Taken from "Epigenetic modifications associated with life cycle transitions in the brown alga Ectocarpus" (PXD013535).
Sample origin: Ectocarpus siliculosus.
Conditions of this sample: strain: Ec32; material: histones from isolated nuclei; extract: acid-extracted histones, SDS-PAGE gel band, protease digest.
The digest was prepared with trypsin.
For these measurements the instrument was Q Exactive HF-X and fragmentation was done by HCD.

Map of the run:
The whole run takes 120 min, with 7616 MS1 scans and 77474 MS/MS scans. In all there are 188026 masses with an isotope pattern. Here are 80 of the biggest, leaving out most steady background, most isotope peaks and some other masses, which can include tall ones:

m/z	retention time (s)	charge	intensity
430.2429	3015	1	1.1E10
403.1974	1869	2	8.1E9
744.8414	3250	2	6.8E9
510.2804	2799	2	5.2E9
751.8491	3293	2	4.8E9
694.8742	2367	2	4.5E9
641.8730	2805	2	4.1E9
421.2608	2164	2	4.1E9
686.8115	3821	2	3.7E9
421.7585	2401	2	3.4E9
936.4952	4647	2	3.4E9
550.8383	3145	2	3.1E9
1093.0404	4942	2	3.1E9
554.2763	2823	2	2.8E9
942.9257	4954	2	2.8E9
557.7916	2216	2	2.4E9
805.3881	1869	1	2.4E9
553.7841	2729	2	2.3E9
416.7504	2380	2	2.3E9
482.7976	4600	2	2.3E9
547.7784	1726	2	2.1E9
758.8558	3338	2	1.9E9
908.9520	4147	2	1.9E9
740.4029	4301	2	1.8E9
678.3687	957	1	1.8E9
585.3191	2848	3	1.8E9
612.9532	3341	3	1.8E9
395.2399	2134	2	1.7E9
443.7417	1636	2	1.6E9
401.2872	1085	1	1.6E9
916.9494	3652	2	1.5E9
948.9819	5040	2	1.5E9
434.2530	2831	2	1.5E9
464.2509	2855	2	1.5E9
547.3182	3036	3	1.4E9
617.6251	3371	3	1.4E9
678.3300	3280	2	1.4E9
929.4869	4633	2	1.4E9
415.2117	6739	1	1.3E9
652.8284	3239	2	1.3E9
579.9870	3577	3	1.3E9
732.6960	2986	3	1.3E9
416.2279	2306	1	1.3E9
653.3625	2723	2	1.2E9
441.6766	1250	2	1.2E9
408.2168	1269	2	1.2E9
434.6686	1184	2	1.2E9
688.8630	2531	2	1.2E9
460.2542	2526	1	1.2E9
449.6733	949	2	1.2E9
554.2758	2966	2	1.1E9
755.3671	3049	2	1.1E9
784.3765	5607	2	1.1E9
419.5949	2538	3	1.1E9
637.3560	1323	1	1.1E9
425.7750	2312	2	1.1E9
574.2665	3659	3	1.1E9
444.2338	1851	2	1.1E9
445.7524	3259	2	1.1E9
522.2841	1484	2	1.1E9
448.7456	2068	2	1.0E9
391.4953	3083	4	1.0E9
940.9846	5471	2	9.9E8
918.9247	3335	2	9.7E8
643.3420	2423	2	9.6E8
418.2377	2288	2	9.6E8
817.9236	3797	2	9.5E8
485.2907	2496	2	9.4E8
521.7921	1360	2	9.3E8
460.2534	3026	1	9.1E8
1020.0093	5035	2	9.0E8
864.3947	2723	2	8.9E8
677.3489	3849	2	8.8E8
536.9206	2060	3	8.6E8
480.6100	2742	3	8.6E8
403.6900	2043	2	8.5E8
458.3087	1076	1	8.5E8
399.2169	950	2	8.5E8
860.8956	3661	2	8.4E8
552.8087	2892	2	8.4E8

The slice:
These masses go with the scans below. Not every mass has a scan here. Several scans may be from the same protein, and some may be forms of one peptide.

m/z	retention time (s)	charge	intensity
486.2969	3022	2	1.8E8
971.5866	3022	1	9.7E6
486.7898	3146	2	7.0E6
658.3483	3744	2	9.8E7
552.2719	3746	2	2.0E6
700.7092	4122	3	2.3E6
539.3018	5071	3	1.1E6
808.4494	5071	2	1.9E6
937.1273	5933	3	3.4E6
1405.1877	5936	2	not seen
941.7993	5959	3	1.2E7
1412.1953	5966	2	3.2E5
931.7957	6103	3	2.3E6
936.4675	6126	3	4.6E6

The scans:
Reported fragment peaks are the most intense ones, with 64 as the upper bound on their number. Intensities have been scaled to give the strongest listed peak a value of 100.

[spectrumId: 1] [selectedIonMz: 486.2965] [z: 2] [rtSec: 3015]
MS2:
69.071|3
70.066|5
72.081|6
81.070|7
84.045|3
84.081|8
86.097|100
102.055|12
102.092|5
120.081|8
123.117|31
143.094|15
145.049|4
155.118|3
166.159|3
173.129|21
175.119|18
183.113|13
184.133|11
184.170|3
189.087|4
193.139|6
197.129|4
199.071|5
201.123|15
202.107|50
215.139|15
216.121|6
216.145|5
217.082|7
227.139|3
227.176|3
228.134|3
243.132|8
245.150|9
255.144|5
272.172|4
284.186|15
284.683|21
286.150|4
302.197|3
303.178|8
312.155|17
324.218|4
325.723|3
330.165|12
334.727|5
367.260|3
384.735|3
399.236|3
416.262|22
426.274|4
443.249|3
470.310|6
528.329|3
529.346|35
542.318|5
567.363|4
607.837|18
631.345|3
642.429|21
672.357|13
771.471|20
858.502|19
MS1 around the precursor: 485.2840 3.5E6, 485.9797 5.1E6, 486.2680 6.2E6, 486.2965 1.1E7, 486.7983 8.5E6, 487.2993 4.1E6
Annotation: 175.119 y1; 303.178 y2; 416.262 y3; 529.346 y4; 642.429 y5; 771.471 y6; 858.502 y7; 201.123 b2; 330.165 b3; 443.249 b4; 286.150 y2-NH3; 399.236 y3-NH3; 183.113 b2-H2O; 312.155 b3-H2O; 173.129 a2; 189.087 int SE-CO; 199.071 int SE-H2O; 215.139 int EI-CO; 217.082 int SE; 227.176 int II; 243.132 int EI; 84.045 immonium E-H2O; 86.097 immonium L/I; 102.055 immonium E; 216.145 int EI-CO isotope
Top hit: LSEIILQR
Assignment confidence: secure, 99%
From: Mitochondrial Processing Peptidase alpha subunit (MPP, D8LCU2)

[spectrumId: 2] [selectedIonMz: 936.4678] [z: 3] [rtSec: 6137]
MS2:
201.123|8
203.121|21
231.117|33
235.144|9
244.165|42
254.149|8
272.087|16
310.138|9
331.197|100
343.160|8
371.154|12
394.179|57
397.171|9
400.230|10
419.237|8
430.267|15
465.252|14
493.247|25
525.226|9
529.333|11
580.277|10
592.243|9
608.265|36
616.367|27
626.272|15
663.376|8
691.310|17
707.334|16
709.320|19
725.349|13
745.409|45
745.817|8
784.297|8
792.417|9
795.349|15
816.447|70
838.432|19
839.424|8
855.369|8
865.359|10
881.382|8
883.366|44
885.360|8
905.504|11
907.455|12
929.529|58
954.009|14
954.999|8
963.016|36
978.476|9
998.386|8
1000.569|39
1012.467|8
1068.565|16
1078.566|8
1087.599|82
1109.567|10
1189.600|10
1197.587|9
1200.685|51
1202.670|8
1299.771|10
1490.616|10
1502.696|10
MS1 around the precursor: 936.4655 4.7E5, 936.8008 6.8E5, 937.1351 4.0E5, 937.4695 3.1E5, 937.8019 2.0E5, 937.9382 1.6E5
Annotation: 244.165 y2; 331.197 y3; 430.267 y4; 529.333 y5; 616.367 y6; 745.409 y7; 816.447 y8; 929.529 y9; 1000.569 y10; 1087.599 y11; 1200.685 y12; 963.016 y20^2; 231.117 b2; 394.179 b3; 493.247 b4; 580.277 b5; 709.320 b6; 883.366 b7; 954.009 y20-H2O^2; 691.310 b6-H2O; 865.359 b7-H2O; 1490.616 b14-H2O; 203.121 a2; 465.252 a4; 855.369 a7; 201.123 int TV; 310.138 int PPD; 371.154 int PDSA; 397.171 int PPDS; 525.226 int PPDSAG
Top hit: MVYVSEC[Propionamide]PPDSAGTVLSALAESVVSPK
Assignment confidence: probable, 90%
From: Mitochondrial Processing Peptidase alpha subunit (MPP, D8LCU2)

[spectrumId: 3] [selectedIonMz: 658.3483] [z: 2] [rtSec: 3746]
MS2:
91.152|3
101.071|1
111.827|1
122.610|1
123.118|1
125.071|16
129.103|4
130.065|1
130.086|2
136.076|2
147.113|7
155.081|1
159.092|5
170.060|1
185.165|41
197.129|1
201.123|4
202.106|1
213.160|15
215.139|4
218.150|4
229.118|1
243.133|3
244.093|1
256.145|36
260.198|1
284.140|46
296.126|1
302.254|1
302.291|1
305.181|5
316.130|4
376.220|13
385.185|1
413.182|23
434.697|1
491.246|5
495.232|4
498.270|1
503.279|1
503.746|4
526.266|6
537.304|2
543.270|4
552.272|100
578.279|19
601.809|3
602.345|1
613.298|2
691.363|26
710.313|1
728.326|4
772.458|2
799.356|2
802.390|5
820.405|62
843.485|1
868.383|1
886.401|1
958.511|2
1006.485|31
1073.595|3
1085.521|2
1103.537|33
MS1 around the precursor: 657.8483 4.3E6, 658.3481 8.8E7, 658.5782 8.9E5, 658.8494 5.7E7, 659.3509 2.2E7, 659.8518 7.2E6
Annotation: 147.113 y1; 218.150 y2; 305.181 y3; 376.220 y4; 491.246 y5; 578.279 y6; 691.363 y7; 820.405 y8; 1006.485 y9; 503.746 y9^2; 1103.537 y10; 552.272 y10^2; 601.809 y11^2; 213.160 b2; 129.103 y1-H2O; 130.086 y1-NH3; 201.123 y2-NH3; 802.390 y8-H2O; 495.232 y9-NH3^2; 1085.521 y10-H2O; 543.270 y10-H2O^2; 185.165 a2; 197.129 int VP; 215.139 int EI-CO; 243.133 int EI; 256.145 int PW-CO; 284.140 int PW; 316.130 int WE; 413.182 int PWE; 526.266 int PWEI; 613.298 int PWEIS; 728.326 int PWEISD; 159.092 immonium W
Top hit: IVPWEISDASAK
Assignment confidence: secure, 99%
From: Mitochondrial Processing Peptidase alpha subunit (MPP, D8LCU2)

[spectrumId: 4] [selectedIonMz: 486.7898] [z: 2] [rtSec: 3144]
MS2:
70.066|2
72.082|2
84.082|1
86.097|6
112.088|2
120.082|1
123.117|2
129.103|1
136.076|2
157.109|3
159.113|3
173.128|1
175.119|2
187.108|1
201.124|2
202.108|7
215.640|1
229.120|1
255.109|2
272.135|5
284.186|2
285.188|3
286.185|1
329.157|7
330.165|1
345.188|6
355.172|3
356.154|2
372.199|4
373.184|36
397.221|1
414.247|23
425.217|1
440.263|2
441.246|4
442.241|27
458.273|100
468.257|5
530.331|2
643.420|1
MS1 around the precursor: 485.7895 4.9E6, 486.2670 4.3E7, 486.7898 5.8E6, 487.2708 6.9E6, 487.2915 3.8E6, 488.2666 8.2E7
Annotation: 175.119 y1; 530.331 y4; 643.420 y5; 201.124 b2; 330.165 b3; 157.109 y1-H2O; 173.128 a2; 86.097 immonium L/I; 112.088 immonium R-NH3
Top hit: LSEIILQ[Deamidated]R
Assignment confidence: uncertain, 45%
Lower-ranked matches: something unlisted - uncertain, 55%
From: Mitochondrial Processing Peptidase alpha subunit (MPP, D8LCU2), if the peptide is right

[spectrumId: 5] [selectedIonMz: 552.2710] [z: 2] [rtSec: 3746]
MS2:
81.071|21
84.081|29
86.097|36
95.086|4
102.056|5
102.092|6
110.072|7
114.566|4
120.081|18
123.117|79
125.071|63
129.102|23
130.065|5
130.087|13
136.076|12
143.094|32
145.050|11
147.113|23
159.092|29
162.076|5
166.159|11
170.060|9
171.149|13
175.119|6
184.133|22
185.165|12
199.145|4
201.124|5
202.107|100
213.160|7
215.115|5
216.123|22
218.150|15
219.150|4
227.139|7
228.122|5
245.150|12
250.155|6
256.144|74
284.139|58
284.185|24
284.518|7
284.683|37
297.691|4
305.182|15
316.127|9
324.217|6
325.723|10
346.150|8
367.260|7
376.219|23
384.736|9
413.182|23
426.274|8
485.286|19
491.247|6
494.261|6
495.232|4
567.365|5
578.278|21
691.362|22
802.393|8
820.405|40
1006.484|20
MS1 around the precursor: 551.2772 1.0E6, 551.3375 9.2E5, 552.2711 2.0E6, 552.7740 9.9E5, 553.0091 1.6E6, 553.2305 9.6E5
Relative to scan 3, this peptide measures about 212.15 Da lighter. The two peak together, so the shorter may have broken off the longer in the ion source. The peaks in common include scan 3's y2, y3, y4, y5, y6, y7, y8 and y9.
Annotation: 147.113 y1; 218.150 y2; 305.182 y3; 376.219 y4; 491.247 y5; 578.278 y6; 691.362 y7; 820.405 y8; 1006.484 y9; 284.139 b2; 413.182 b3; 129.102 y1-H2O; 130.087 y1-NH3; 201.124 y2-NH3; 802.393 y8-H2O; 495.232 y9-NH3^2; 256.144 a2; 84.081 immonium K-NH3; 86.097 immonium L/I; 102.056 immonium E; 159.092 immonium W
Top hit: PWEISDASAK
Assignment confidence: secure, 99%
From: Mitochondrial Processing Peptidase alpha subunit (MPP, D8LCU2)

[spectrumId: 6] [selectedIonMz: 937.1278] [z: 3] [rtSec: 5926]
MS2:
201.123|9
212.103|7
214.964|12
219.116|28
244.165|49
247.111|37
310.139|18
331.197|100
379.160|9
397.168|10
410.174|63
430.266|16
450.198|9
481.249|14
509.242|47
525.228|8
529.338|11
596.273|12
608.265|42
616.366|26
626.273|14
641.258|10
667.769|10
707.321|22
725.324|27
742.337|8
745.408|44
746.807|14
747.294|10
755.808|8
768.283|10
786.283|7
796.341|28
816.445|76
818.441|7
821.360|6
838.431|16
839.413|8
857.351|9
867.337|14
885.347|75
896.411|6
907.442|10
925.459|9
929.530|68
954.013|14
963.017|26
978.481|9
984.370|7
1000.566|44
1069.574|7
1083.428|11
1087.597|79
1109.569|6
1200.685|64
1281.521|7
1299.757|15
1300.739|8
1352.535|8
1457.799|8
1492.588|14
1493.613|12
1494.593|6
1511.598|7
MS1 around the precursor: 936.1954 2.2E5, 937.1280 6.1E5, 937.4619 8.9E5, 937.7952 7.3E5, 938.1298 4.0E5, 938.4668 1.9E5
Relative to scan 2, this peptide measures about 1.98 Da heavier. The peaks in common include that scan's y6, y7, y8, y9, y10, y11, y12 and y20^2. Moved by the same mass: that scan's b7 to 885.347.
Annotation: 244.165 y2; 331.197 y3; 430.266 y4; 529.338 y5; 616.366 y6; 745.408 y7; 816.445 y8; 929.530 y9; 1000.566 y10; 1087.597 y11; 1200.685 y12; 1299.757 y13; 963.017 y20^2; 247.111 b2; 410.174 b3; 509.242 b4; 596.273 b5; 885.347 b7; 1281.521 b11; 954.013 y20-H2O^2; 867.337 b7-H2O; 219.116 a2; 481.249 a4; 857.351 a7; 201.123 int TV; 310.139 int PPD; 525.228 int PPDSAG
Top hit: M[Oxidation]VYVSEC[Carbamidomethyl]PPDSAGTVLSALAESVVSPK
Assignment confidence: secure, 99%
From: Mitochondrial Processing Peptidase alpha subunit (MPP, D8LCU2)

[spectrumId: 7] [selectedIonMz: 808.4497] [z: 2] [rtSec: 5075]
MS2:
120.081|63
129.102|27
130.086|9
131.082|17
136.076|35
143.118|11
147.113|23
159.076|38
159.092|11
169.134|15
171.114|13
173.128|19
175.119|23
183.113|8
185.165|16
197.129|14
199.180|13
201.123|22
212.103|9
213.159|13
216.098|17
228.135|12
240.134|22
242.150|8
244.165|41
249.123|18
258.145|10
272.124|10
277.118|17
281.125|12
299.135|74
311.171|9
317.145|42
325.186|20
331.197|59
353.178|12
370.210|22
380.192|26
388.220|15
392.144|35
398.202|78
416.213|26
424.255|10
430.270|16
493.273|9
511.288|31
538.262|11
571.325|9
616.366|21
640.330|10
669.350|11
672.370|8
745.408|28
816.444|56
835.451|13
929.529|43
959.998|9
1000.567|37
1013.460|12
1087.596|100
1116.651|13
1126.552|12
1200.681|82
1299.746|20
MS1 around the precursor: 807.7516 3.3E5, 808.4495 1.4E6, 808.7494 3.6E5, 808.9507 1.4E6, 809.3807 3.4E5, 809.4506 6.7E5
Compared with scan 2, the neutral mass is about 1191.50 Da lighter. Shared peaks include scan 2's y4, y6, y7, y8, y9, y10, y11 and y12.
Annotation: 147.113 y1; 244.165 y2; 331.197 y3; 430.270 y4; 616.366 y6; 745.408 y7; 816.444 y8; 929.529 y9; 1000.567 y10; 1087.596 y11; 1200.681 y12; 1299.746 y13; 159.076 b2; 216.098 b3; 317.145 b4; 416.213 b5; 129.102 y1-H2O; 130.086 y1-NH3; 299.135 b4-H2O; 398.202 b5-H2O; 511.288 b6-H2O; 669.350 b8-H2O; 131.082 a2; 388.220 a5; 173.128 int TV-CO; 183.113 int TV-H2O; 185.165 int VL-CO; 201.123 int TV; 213.159 int VL; 240.134 int GTV-H2O; 258.145 int GTV
Top hit: SAGTVLSALAESVVSPK
Assignment confidence: secure, 99%
From: Mitochondrial Processing Peptidase alpha subunit (MPP, D8LCU2)

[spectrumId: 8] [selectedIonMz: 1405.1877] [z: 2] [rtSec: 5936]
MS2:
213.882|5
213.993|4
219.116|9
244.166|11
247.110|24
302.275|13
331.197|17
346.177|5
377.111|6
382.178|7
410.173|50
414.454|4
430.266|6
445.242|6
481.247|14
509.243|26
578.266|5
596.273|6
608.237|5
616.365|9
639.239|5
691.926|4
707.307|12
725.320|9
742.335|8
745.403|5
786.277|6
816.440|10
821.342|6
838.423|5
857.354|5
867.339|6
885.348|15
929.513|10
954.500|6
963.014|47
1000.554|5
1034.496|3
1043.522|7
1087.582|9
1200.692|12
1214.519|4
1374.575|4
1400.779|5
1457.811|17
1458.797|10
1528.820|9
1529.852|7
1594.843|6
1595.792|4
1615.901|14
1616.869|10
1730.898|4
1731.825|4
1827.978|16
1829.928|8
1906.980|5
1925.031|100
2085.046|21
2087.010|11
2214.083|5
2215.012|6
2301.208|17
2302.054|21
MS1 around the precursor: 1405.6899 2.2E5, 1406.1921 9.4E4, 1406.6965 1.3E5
Same neutral mass as scan 6, at another charge and at about the same time. The peaks in common include scan 6's y6, y7, y8, y9, y10, y11, y12 and y20^2.
Annotation: 244.166 y2; 331.197 y3; 430.266 y4; 616.365 y6; 745.403 y7; 816.440 y8; 929.513 y9; 1000.554 y10; 1087.582 y11; 1200.692 y12; 1400.779 y14; 1457.811 y15; 1615.901 y17; 1730.898 y18; 1827.978 y19; 1925.031 y20; 963.014 y20^2; 2085.046 y21; 2214.083 y22; 247.110 b2; 410.173 b3; 509.243 b4; 596.273 b5; 725.320 b6; 885.348 b7; 1906.980 y20-H2O; 954.500 y20-NH3^2; 346.177 b3-CH4SO; 445.242 b4-CH4SO; 578.266 b5-H2O; 707.307 b6-H2O; 867.339 b7-H2O; 219.116 a2; 382.178 a3; 481.247 a4; 857.354 a7; 377.111 int SEC[Carbamidomethyl]
Top hit: M[Oxidation]VYVSEC[Carbamidomethyl]PPDSAGTVLSALAESVVSPK
Assignment confidence: secure, 99%
From: Mitochondrial Processing Peptidase alpha subunit (MPP, D8LCU2)

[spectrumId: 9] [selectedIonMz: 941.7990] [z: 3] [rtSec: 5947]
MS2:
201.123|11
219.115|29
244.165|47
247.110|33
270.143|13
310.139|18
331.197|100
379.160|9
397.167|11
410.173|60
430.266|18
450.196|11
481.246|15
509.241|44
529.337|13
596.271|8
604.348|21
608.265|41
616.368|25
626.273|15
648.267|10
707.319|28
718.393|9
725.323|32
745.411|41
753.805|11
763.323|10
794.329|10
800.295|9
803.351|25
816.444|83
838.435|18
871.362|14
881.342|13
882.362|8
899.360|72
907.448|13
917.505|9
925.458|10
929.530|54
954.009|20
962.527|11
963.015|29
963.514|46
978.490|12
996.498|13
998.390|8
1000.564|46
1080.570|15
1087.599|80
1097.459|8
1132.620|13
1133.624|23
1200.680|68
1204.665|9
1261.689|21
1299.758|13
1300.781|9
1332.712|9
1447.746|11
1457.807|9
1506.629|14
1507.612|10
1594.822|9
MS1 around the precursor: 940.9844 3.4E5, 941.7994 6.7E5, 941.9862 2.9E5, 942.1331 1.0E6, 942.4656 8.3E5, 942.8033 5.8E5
Compared with scan 6, this peptide measures about 14.01 Da heavier. Shared peaks include scan 6's y7, y8, y9, y10, y11, y12, y13 and y20^2. Shifted by that mass: that scan's b7 to 899.360.
Annotation: 244.165 y2; 331.197 y3; 430.266 y4; 529.337 y5; 616.368 y6; 745.411 y7; 816.444 y8; 929.530 y9; 1000.564 y10; 1087.599 y11; 1200.680 y12; 1299.758 y13; 1457.807 y15; 963.015 y20^2; 247.110 b2; 410.173 b3; 509.241 b4; 596.271 b5; 725.323 b6; 899.360 b7; 954.009 y20-H2O^2; 881.342 b7-H2O; 1506.629 b14-H2O; 219.115 a2; 481.246 a4; 871.362 a7; 201.123 int TV; 310.139 int PPD; 963.514 y20^2 isotope
Top hit: M[Oxidation]VYVSEC[Propionamide]PPDSAGTVLSALAESVVSPK
Assignment confidence: probable, 90%
From: Mitochondrial Processing Peptidase alpha subunit (MPP, D8LCU2)

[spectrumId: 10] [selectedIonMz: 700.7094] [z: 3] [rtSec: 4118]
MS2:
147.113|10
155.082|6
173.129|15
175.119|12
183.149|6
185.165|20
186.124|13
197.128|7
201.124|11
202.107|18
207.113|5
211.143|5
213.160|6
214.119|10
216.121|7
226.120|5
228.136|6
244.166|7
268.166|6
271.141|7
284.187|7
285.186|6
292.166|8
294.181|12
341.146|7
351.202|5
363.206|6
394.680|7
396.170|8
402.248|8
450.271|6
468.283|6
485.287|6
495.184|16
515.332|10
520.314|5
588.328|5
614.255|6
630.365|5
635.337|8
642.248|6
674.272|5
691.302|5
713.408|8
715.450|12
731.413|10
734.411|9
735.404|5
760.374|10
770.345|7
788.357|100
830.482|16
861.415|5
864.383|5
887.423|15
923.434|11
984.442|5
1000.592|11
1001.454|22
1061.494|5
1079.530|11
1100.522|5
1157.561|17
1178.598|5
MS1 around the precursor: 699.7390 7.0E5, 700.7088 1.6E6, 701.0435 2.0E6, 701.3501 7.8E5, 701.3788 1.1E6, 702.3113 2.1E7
Annotation: 147.113 y1; 294.181 y2; 691.302 y5; 788.357 y6; 394.680 y6^2; 887.423 y7; 1001.454 y8; 1100.522 y9; 1157.561 y10; 292.166 b2; 363.206 b3; 630.365 b6; 731.413 b7; 830.482 b8; 1000.592 b10; 674.272 y5-NH3; 770.345 y6-H2O; 984.442 y8-NH3; 713.408 b7-H2O; 155.082 int PG; 173.129 int TV-CO; 185.165 int VI-CO; 186.124 int VN-CO; 197.128 int VP; 201.124 int TV; 213.160 int VI; 214.119 int VN; 226.120 int APG; 268.166 int PGI; 271.141 int GVN; 468.283 int PGITV; 495.184 int PH[Oxidation]ED; 642.248 int PH[Oxidation]EDF
Top hit: YKAPGITVIGVNVPH[Oxidation]EDFK
Assignment confidence: favoured, 70%
Lower-ranked matches: something unlisted - outside chance, 30%
From: Mitochondrial Processing Peptidase alpha subunit (MPP, D8LCU2), if the peptide is right

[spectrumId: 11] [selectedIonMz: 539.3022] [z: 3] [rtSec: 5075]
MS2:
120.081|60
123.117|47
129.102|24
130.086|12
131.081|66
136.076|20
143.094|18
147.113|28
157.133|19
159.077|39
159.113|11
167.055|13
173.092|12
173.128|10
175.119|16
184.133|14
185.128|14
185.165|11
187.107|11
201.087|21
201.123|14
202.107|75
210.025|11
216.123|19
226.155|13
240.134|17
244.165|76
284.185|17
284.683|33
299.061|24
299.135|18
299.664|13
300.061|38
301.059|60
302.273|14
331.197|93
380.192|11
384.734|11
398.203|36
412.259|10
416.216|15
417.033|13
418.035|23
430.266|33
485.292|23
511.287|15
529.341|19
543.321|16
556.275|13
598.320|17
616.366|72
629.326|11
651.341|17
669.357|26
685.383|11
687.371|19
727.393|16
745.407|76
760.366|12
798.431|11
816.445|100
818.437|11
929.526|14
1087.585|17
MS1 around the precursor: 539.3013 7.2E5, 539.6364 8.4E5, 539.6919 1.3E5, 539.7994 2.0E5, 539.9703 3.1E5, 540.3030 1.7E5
Same neutral mass as scan 7, at another charge and at about the same time. The peaks in common include that scan's y2, y3, y4, y6, y7, y8, y9 and y11.
Annotation: 147.113 y1; 244.165 y2; 331.197 y3; 430.266 y4; 529.341 y5; 616.366 y6; 745.407 y7; 816.445 y8; 929.526 y9; 1087.585 y11; 159.077 b2; 416.216 b5; 687.371 b8; 129.102 y1-H2O; 130.086 y1-NH3; 226.155 y2-H2O; 412.259 y4-H2O; 727.393 y7-H2O; 798.431 y8-H2O; 299.135 b4-H2O; 398.203 b5-H2O; 511.287 b6-H2O; 598.320 b7-H2O; 669.357 b8-H2O; 131.081 a2; 157.133 int AL-CO; 159.113 int SV-CO; 173.092 int AE-CO; 173.128 int TV-CO; 185.128 int AL; 187.107 int SV; 201.087 int AE; 201.123 int TV
Top hit: SAGTVLSALAESVVSPK
Assignment confidence: secure, 99%
From: Mitochondrial Processing Peptidase alpha subunit (MPP, D8LCU2)

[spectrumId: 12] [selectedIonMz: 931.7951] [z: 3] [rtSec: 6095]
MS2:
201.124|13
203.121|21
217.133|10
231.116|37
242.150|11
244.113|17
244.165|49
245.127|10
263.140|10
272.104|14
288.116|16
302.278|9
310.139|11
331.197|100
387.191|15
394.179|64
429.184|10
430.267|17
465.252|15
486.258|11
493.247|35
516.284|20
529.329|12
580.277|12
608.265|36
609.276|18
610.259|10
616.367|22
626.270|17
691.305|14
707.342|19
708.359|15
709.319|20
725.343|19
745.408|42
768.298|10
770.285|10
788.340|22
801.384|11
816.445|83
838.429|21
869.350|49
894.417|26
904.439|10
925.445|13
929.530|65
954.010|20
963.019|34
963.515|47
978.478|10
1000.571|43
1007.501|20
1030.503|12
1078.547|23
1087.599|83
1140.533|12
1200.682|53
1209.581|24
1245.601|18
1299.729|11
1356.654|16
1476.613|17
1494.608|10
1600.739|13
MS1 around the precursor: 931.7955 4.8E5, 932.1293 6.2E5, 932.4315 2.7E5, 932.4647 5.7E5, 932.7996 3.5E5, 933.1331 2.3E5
Compared with scan 2, this peptide measures about 14.02 Da lighter. Shared peaks include scan 2's y6, y7, y8, y9, y10, y11, y12 and y20^2. Shifted by that mass: that scan's b7 to 869.350.
Annotation: 244.165 y2; 331.197 y3; 430.267 y4; 529.329 y5; 616.367 y6; 745.408 y7; 816.445 y8; 929.530 y9; 1000.571 y10; 1087.599 y11; 1200.682 y12; 963.019 y20^2; 231.116 b2; 394.179 b3; 493.247 b4; 580.277 b5; 709.319 b6; 869.350 b7; 1494.608 b14; 954.010 y20-H2O^2; 691.305 b6-H2O; 1476.613 b14-H2O; 203.121 a2; 465.252 a4; 201.124 int TV; 263.140 int VY; 310.139 int PPD; 963.515 y20^2 isotope
Top hit: MVYVSEC[Carbamidomethyl]PPDSAGTVLSALAESVVSPK
Assignment confidence: secure, 99%
From: Mitochondrial Processing Peptidase alpha subunit (MPP, D8LCU2)

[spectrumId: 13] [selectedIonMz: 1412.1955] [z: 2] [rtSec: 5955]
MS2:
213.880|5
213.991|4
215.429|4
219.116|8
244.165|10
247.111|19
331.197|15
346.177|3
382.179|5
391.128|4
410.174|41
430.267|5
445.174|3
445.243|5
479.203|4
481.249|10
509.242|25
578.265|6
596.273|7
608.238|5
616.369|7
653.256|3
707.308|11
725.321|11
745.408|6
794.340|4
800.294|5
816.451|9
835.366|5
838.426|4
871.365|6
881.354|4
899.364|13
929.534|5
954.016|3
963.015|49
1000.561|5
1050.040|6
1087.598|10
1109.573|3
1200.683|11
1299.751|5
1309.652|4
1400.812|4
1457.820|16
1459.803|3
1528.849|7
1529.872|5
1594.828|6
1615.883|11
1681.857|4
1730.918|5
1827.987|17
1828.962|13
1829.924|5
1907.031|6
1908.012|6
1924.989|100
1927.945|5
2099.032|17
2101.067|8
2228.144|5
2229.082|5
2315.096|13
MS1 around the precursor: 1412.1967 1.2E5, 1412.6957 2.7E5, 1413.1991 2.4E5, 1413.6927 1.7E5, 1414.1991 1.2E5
Same neutral mass as scan 9, in a different charge state and at about the same time. The peaks in common include scan 9's y8, y9, y10, y11, y12, y13, y15 and y20^2.
Annotation: 244.165 y2; 331.197 y3; 430.267 y4; 616.369 y6; 745.408 y7; 816.451 y8; 929.534 y9; 1000.561 y10; 1087.598 y11; 1200.683 y12; 1299.751 y13; 1400.812 y14; 1457.820 y15; 1528.849 y16; 1615.883 y17; 1730.918 y18; 1827.987 y19; 963.015 y20^2; 1050.040 y21^2; 247.111 b2; 410.174 b3; 509.242 b4; 596.273 b5; 725.321 b6; 899.364 b7; 1907.031 y20-H2O; 1908.012 y20-NH3; 954.016 y20-H2O^2; 346.177 b3-CH4SO; 445.243 b4-CH4SO; 578.265 b5-H2O; 707.308 b6-H2O; 835.366 b7-CH4SO; 881.354 b7-H2O; 219.116 a2; 382.179 a3; 481.249 a4; 871.365 a7; 391.128 int SEC[Propionamide]
Top hit: M[Oxidation]VYVSEC[Propionamide]PPDSAGTVLSALAESVVSPK
Assignment confidence: probable, 90%
From: Mitochondrial Processing Peptidase alpha subunit (MPP, D8LCU2)

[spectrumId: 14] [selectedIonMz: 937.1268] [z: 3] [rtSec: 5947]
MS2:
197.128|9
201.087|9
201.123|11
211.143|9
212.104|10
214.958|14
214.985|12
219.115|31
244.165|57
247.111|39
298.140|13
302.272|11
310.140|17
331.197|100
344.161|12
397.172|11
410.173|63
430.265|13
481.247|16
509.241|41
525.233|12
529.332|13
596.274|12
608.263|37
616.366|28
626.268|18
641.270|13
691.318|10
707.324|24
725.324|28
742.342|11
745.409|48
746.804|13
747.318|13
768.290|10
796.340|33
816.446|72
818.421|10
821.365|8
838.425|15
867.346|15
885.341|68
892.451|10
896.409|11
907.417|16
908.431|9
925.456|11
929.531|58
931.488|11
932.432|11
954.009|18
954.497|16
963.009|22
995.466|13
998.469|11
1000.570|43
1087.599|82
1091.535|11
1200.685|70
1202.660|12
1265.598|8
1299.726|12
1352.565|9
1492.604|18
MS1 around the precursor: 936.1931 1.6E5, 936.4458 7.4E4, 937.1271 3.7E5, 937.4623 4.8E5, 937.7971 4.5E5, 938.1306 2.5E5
Same neutral mass as scan 8, in a different charge state and at about the same time. Recurring here: that scan's y6, y7, y8, y9, y10, y11, y12 and y20^2.
Annotation: 244.165 y2; 331.197 y3; 430.265 y4; 529.332 y5; 616.366 y6; 745.409 y7; 816.446 y8; 929.531 y9; 1000.570 y10; 1087.599 y11; 1200.685 y12; 963.009 y20^2; 247.111 b2; 410.173 b3; 509.241 b4; 596.274 b5; 725.324 b6; 885.341 b7; 1352.565 b12; 954.009 y20-H2O^2; 954.497 y20-NH3^2; 867.346 b7-H2O; 1492.604 b14-H2O; 219.115 a2; 481.247 a4; 201.087 int AE; 201.123 int TV; 310.140 int PPD; 397.172 int PPDS; 525.233 int PPDSAG
Top hit: M[Oxidation]VYVSEC[Carbamidomethyl]PPDSAGTVLSALAESVVSPK
Assignment confidence: secure, 99%
From: Mitochondrial Processing Peptidase alpha subunit (MPP, D8LCU2)

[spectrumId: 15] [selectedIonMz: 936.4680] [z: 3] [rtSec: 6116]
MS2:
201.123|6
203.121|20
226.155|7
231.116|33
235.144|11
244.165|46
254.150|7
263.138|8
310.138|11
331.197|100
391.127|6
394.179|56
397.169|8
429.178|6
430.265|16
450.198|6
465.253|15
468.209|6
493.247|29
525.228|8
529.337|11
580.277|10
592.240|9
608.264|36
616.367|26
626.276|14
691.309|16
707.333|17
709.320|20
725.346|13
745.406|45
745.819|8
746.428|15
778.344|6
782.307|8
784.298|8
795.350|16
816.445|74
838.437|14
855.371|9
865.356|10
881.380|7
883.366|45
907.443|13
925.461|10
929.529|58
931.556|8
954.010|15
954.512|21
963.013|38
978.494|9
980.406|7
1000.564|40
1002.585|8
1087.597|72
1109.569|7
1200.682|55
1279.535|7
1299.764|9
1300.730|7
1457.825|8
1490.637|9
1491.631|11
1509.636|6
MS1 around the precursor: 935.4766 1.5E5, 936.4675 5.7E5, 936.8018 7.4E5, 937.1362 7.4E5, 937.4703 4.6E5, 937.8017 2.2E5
The same precursor as scan 2 and at about the same time. Recurring here: that scan's y6, y7, y8, y9, y10, y11, y12 and y20^2.
Annotation: 244.165 y2; 331.197 y3; 430.265 y4; 529.337 y5; 616.367 y6; 745.406 y7; 816.445 y8; 929.529 y9; 1000.564 y10; 1087.597 y11; 1200.682 y12; 1457.825 y15; 963.013 y20^2; 231.116 b2; 394.179 b3; 493.247 b4; 580.277 b5; 709.320 b6; 883.366 b7; 1279.535 b11; 226.155 y2-H2O; 954.010 y20-H2O^2; 691.309 b6-H2O; 865.356 b7-H2O; 1490.637 b14-H2O; 203.121 a2; 465.253 a4; 855.371 a7; 201.123 int TV; 235.144 int VY-CO; 263.138 int VY; 310.138 int PPD; 391.127 int SEC[Propionamide]; 397.169 int PPDS; 468.209 int PPDSA; 525.228 int PPDSAG; 954.512 y20-H2O^2 isotope; 1491.631 b14-H2O isotope
Top hit: MVYVSEC[Propionamide]PPDSAGTVLSALAESVVSPK
Assignment confidence: probable, 90%
From: Mitochondrial Processing Peptidase alpha subunit (MPP, D8LCU2)

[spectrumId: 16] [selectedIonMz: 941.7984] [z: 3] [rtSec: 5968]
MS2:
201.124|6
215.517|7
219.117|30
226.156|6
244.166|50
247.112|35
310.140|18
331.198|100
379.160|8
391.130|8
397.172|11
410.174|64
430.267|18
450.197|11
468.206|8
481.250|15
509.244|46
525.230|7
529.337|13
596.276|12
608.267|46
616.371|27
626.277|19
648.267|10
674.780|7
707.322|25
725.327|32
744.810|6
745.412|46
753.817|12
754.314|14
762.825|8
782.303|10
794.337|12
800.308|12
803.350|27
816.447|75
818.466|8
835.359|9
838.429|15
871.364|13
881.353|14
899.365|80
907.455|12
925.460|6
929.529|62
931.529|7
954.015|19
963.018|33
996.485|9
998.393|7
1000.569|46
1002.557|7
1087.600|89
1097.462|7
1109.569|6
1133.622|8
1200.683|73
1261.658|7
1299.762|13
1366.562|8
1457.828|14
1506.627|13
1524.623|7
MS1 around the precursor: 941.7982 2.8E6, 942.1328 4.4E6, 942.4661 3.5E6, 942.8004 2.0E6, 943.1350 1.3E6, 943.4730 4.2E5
The same precursor as scan 9 and at about the same time. The peaks in common include that scan's y8, y9, y10, y11, y12, y13, y15 and y20^2.
Annotation: 244.166 y2; 331.198 y3; 430.267 y4; 529.337 y5; 616.371 y6; 745.412 y7; 816.447 y8; 929.529 y9; 1000.569 y10; 1087.600 y11; 1200.683 y12; 1299.762 y13; 1457.828 y15; 963.018 y20^2; 247.112 b2; 410.174 b3; 509.244 b4; 596.276 b5; 725.327 b6; 899.365 b7; 1366.562 b12; 1524.623 b14; 226.156 y2-H2O; 954.015 y20-H2O^2; 881.353 b7-H2O; 1506.627 b14-H2O; 219.117 a2; 481.250 a4; 201.124 int TV; 310.140 int PPD; 391.130 int SEC[Propionamide]; 397.172 int PPDS; 468.206 int PPDSA; 525.230 int PPDSAG
Top hit: M[Oxidation]VYVSEC[Propionamide]PPDSAGTVLSALAESVVSPK
Assignment confidence: probable, 90%
From: Mitochondrial Processing Peptidase alpha subunit (MPP, D8LCU2)

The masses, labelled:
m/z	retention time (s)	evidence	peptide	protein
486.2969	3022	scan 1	LSEIILQR	MPP
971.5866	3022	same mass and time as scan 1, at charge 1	LSEIILQR	MPP
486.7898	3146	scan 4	LSEIILQ[Deamidated]R (only a guess)	MPP, if the peptide is right
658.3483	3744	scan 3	IVPWEISDASAK	MPP
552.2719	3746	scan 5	PWEISDASAK	MPP
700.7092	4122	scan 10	YKAPGITVIGVNVPH[Oxidation]EDFK (uncertain)	MPP, if the peptide is right
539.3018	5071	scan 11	SAGTVLSALAESVVSPK	MPP
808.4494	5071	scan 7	SAGTVLSALAESVVSPK	MPP
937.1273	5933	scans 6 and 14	M[Oxidation]VYVSEC[Carbamidomethyl]PPDSAGTVLSALAESVVSPK	MPP
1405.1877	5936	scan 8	M[Oxidation]VYVSEC[Carbamidomethyl]PPDSAGTVLSALAESVVSPK	MPP
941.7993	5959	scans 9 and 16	M[Oxidation]VYVSEC[Propionamide]PPDSAGTVLSALAESVVSPK	MPP
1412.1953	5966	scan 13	M[Oxidation]VYVSEC[Propionamide]PPDSAGTVLSALAESVVSPK	MPP
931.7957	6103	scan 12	MVYVSEC[Carbamidomethyl]PPDSAGTVLSALAESVVSPK	MPP
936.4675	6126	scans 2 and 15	MVYVSEC[Propionamide]PPDSAGTVLSALAESVVSPK	MPP

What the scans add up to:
- Scans 1, 2, 3, 5, 6, 7, 8, 9, 11, 12, 13, 14, 15 and 16: 5 peptides of Mitochondrial Processing Peptidase alpha subunit (MPP, D8LCU2). These scans cover residues 136-182 of its 451 residues. Scans 4 and 10 may belong here too.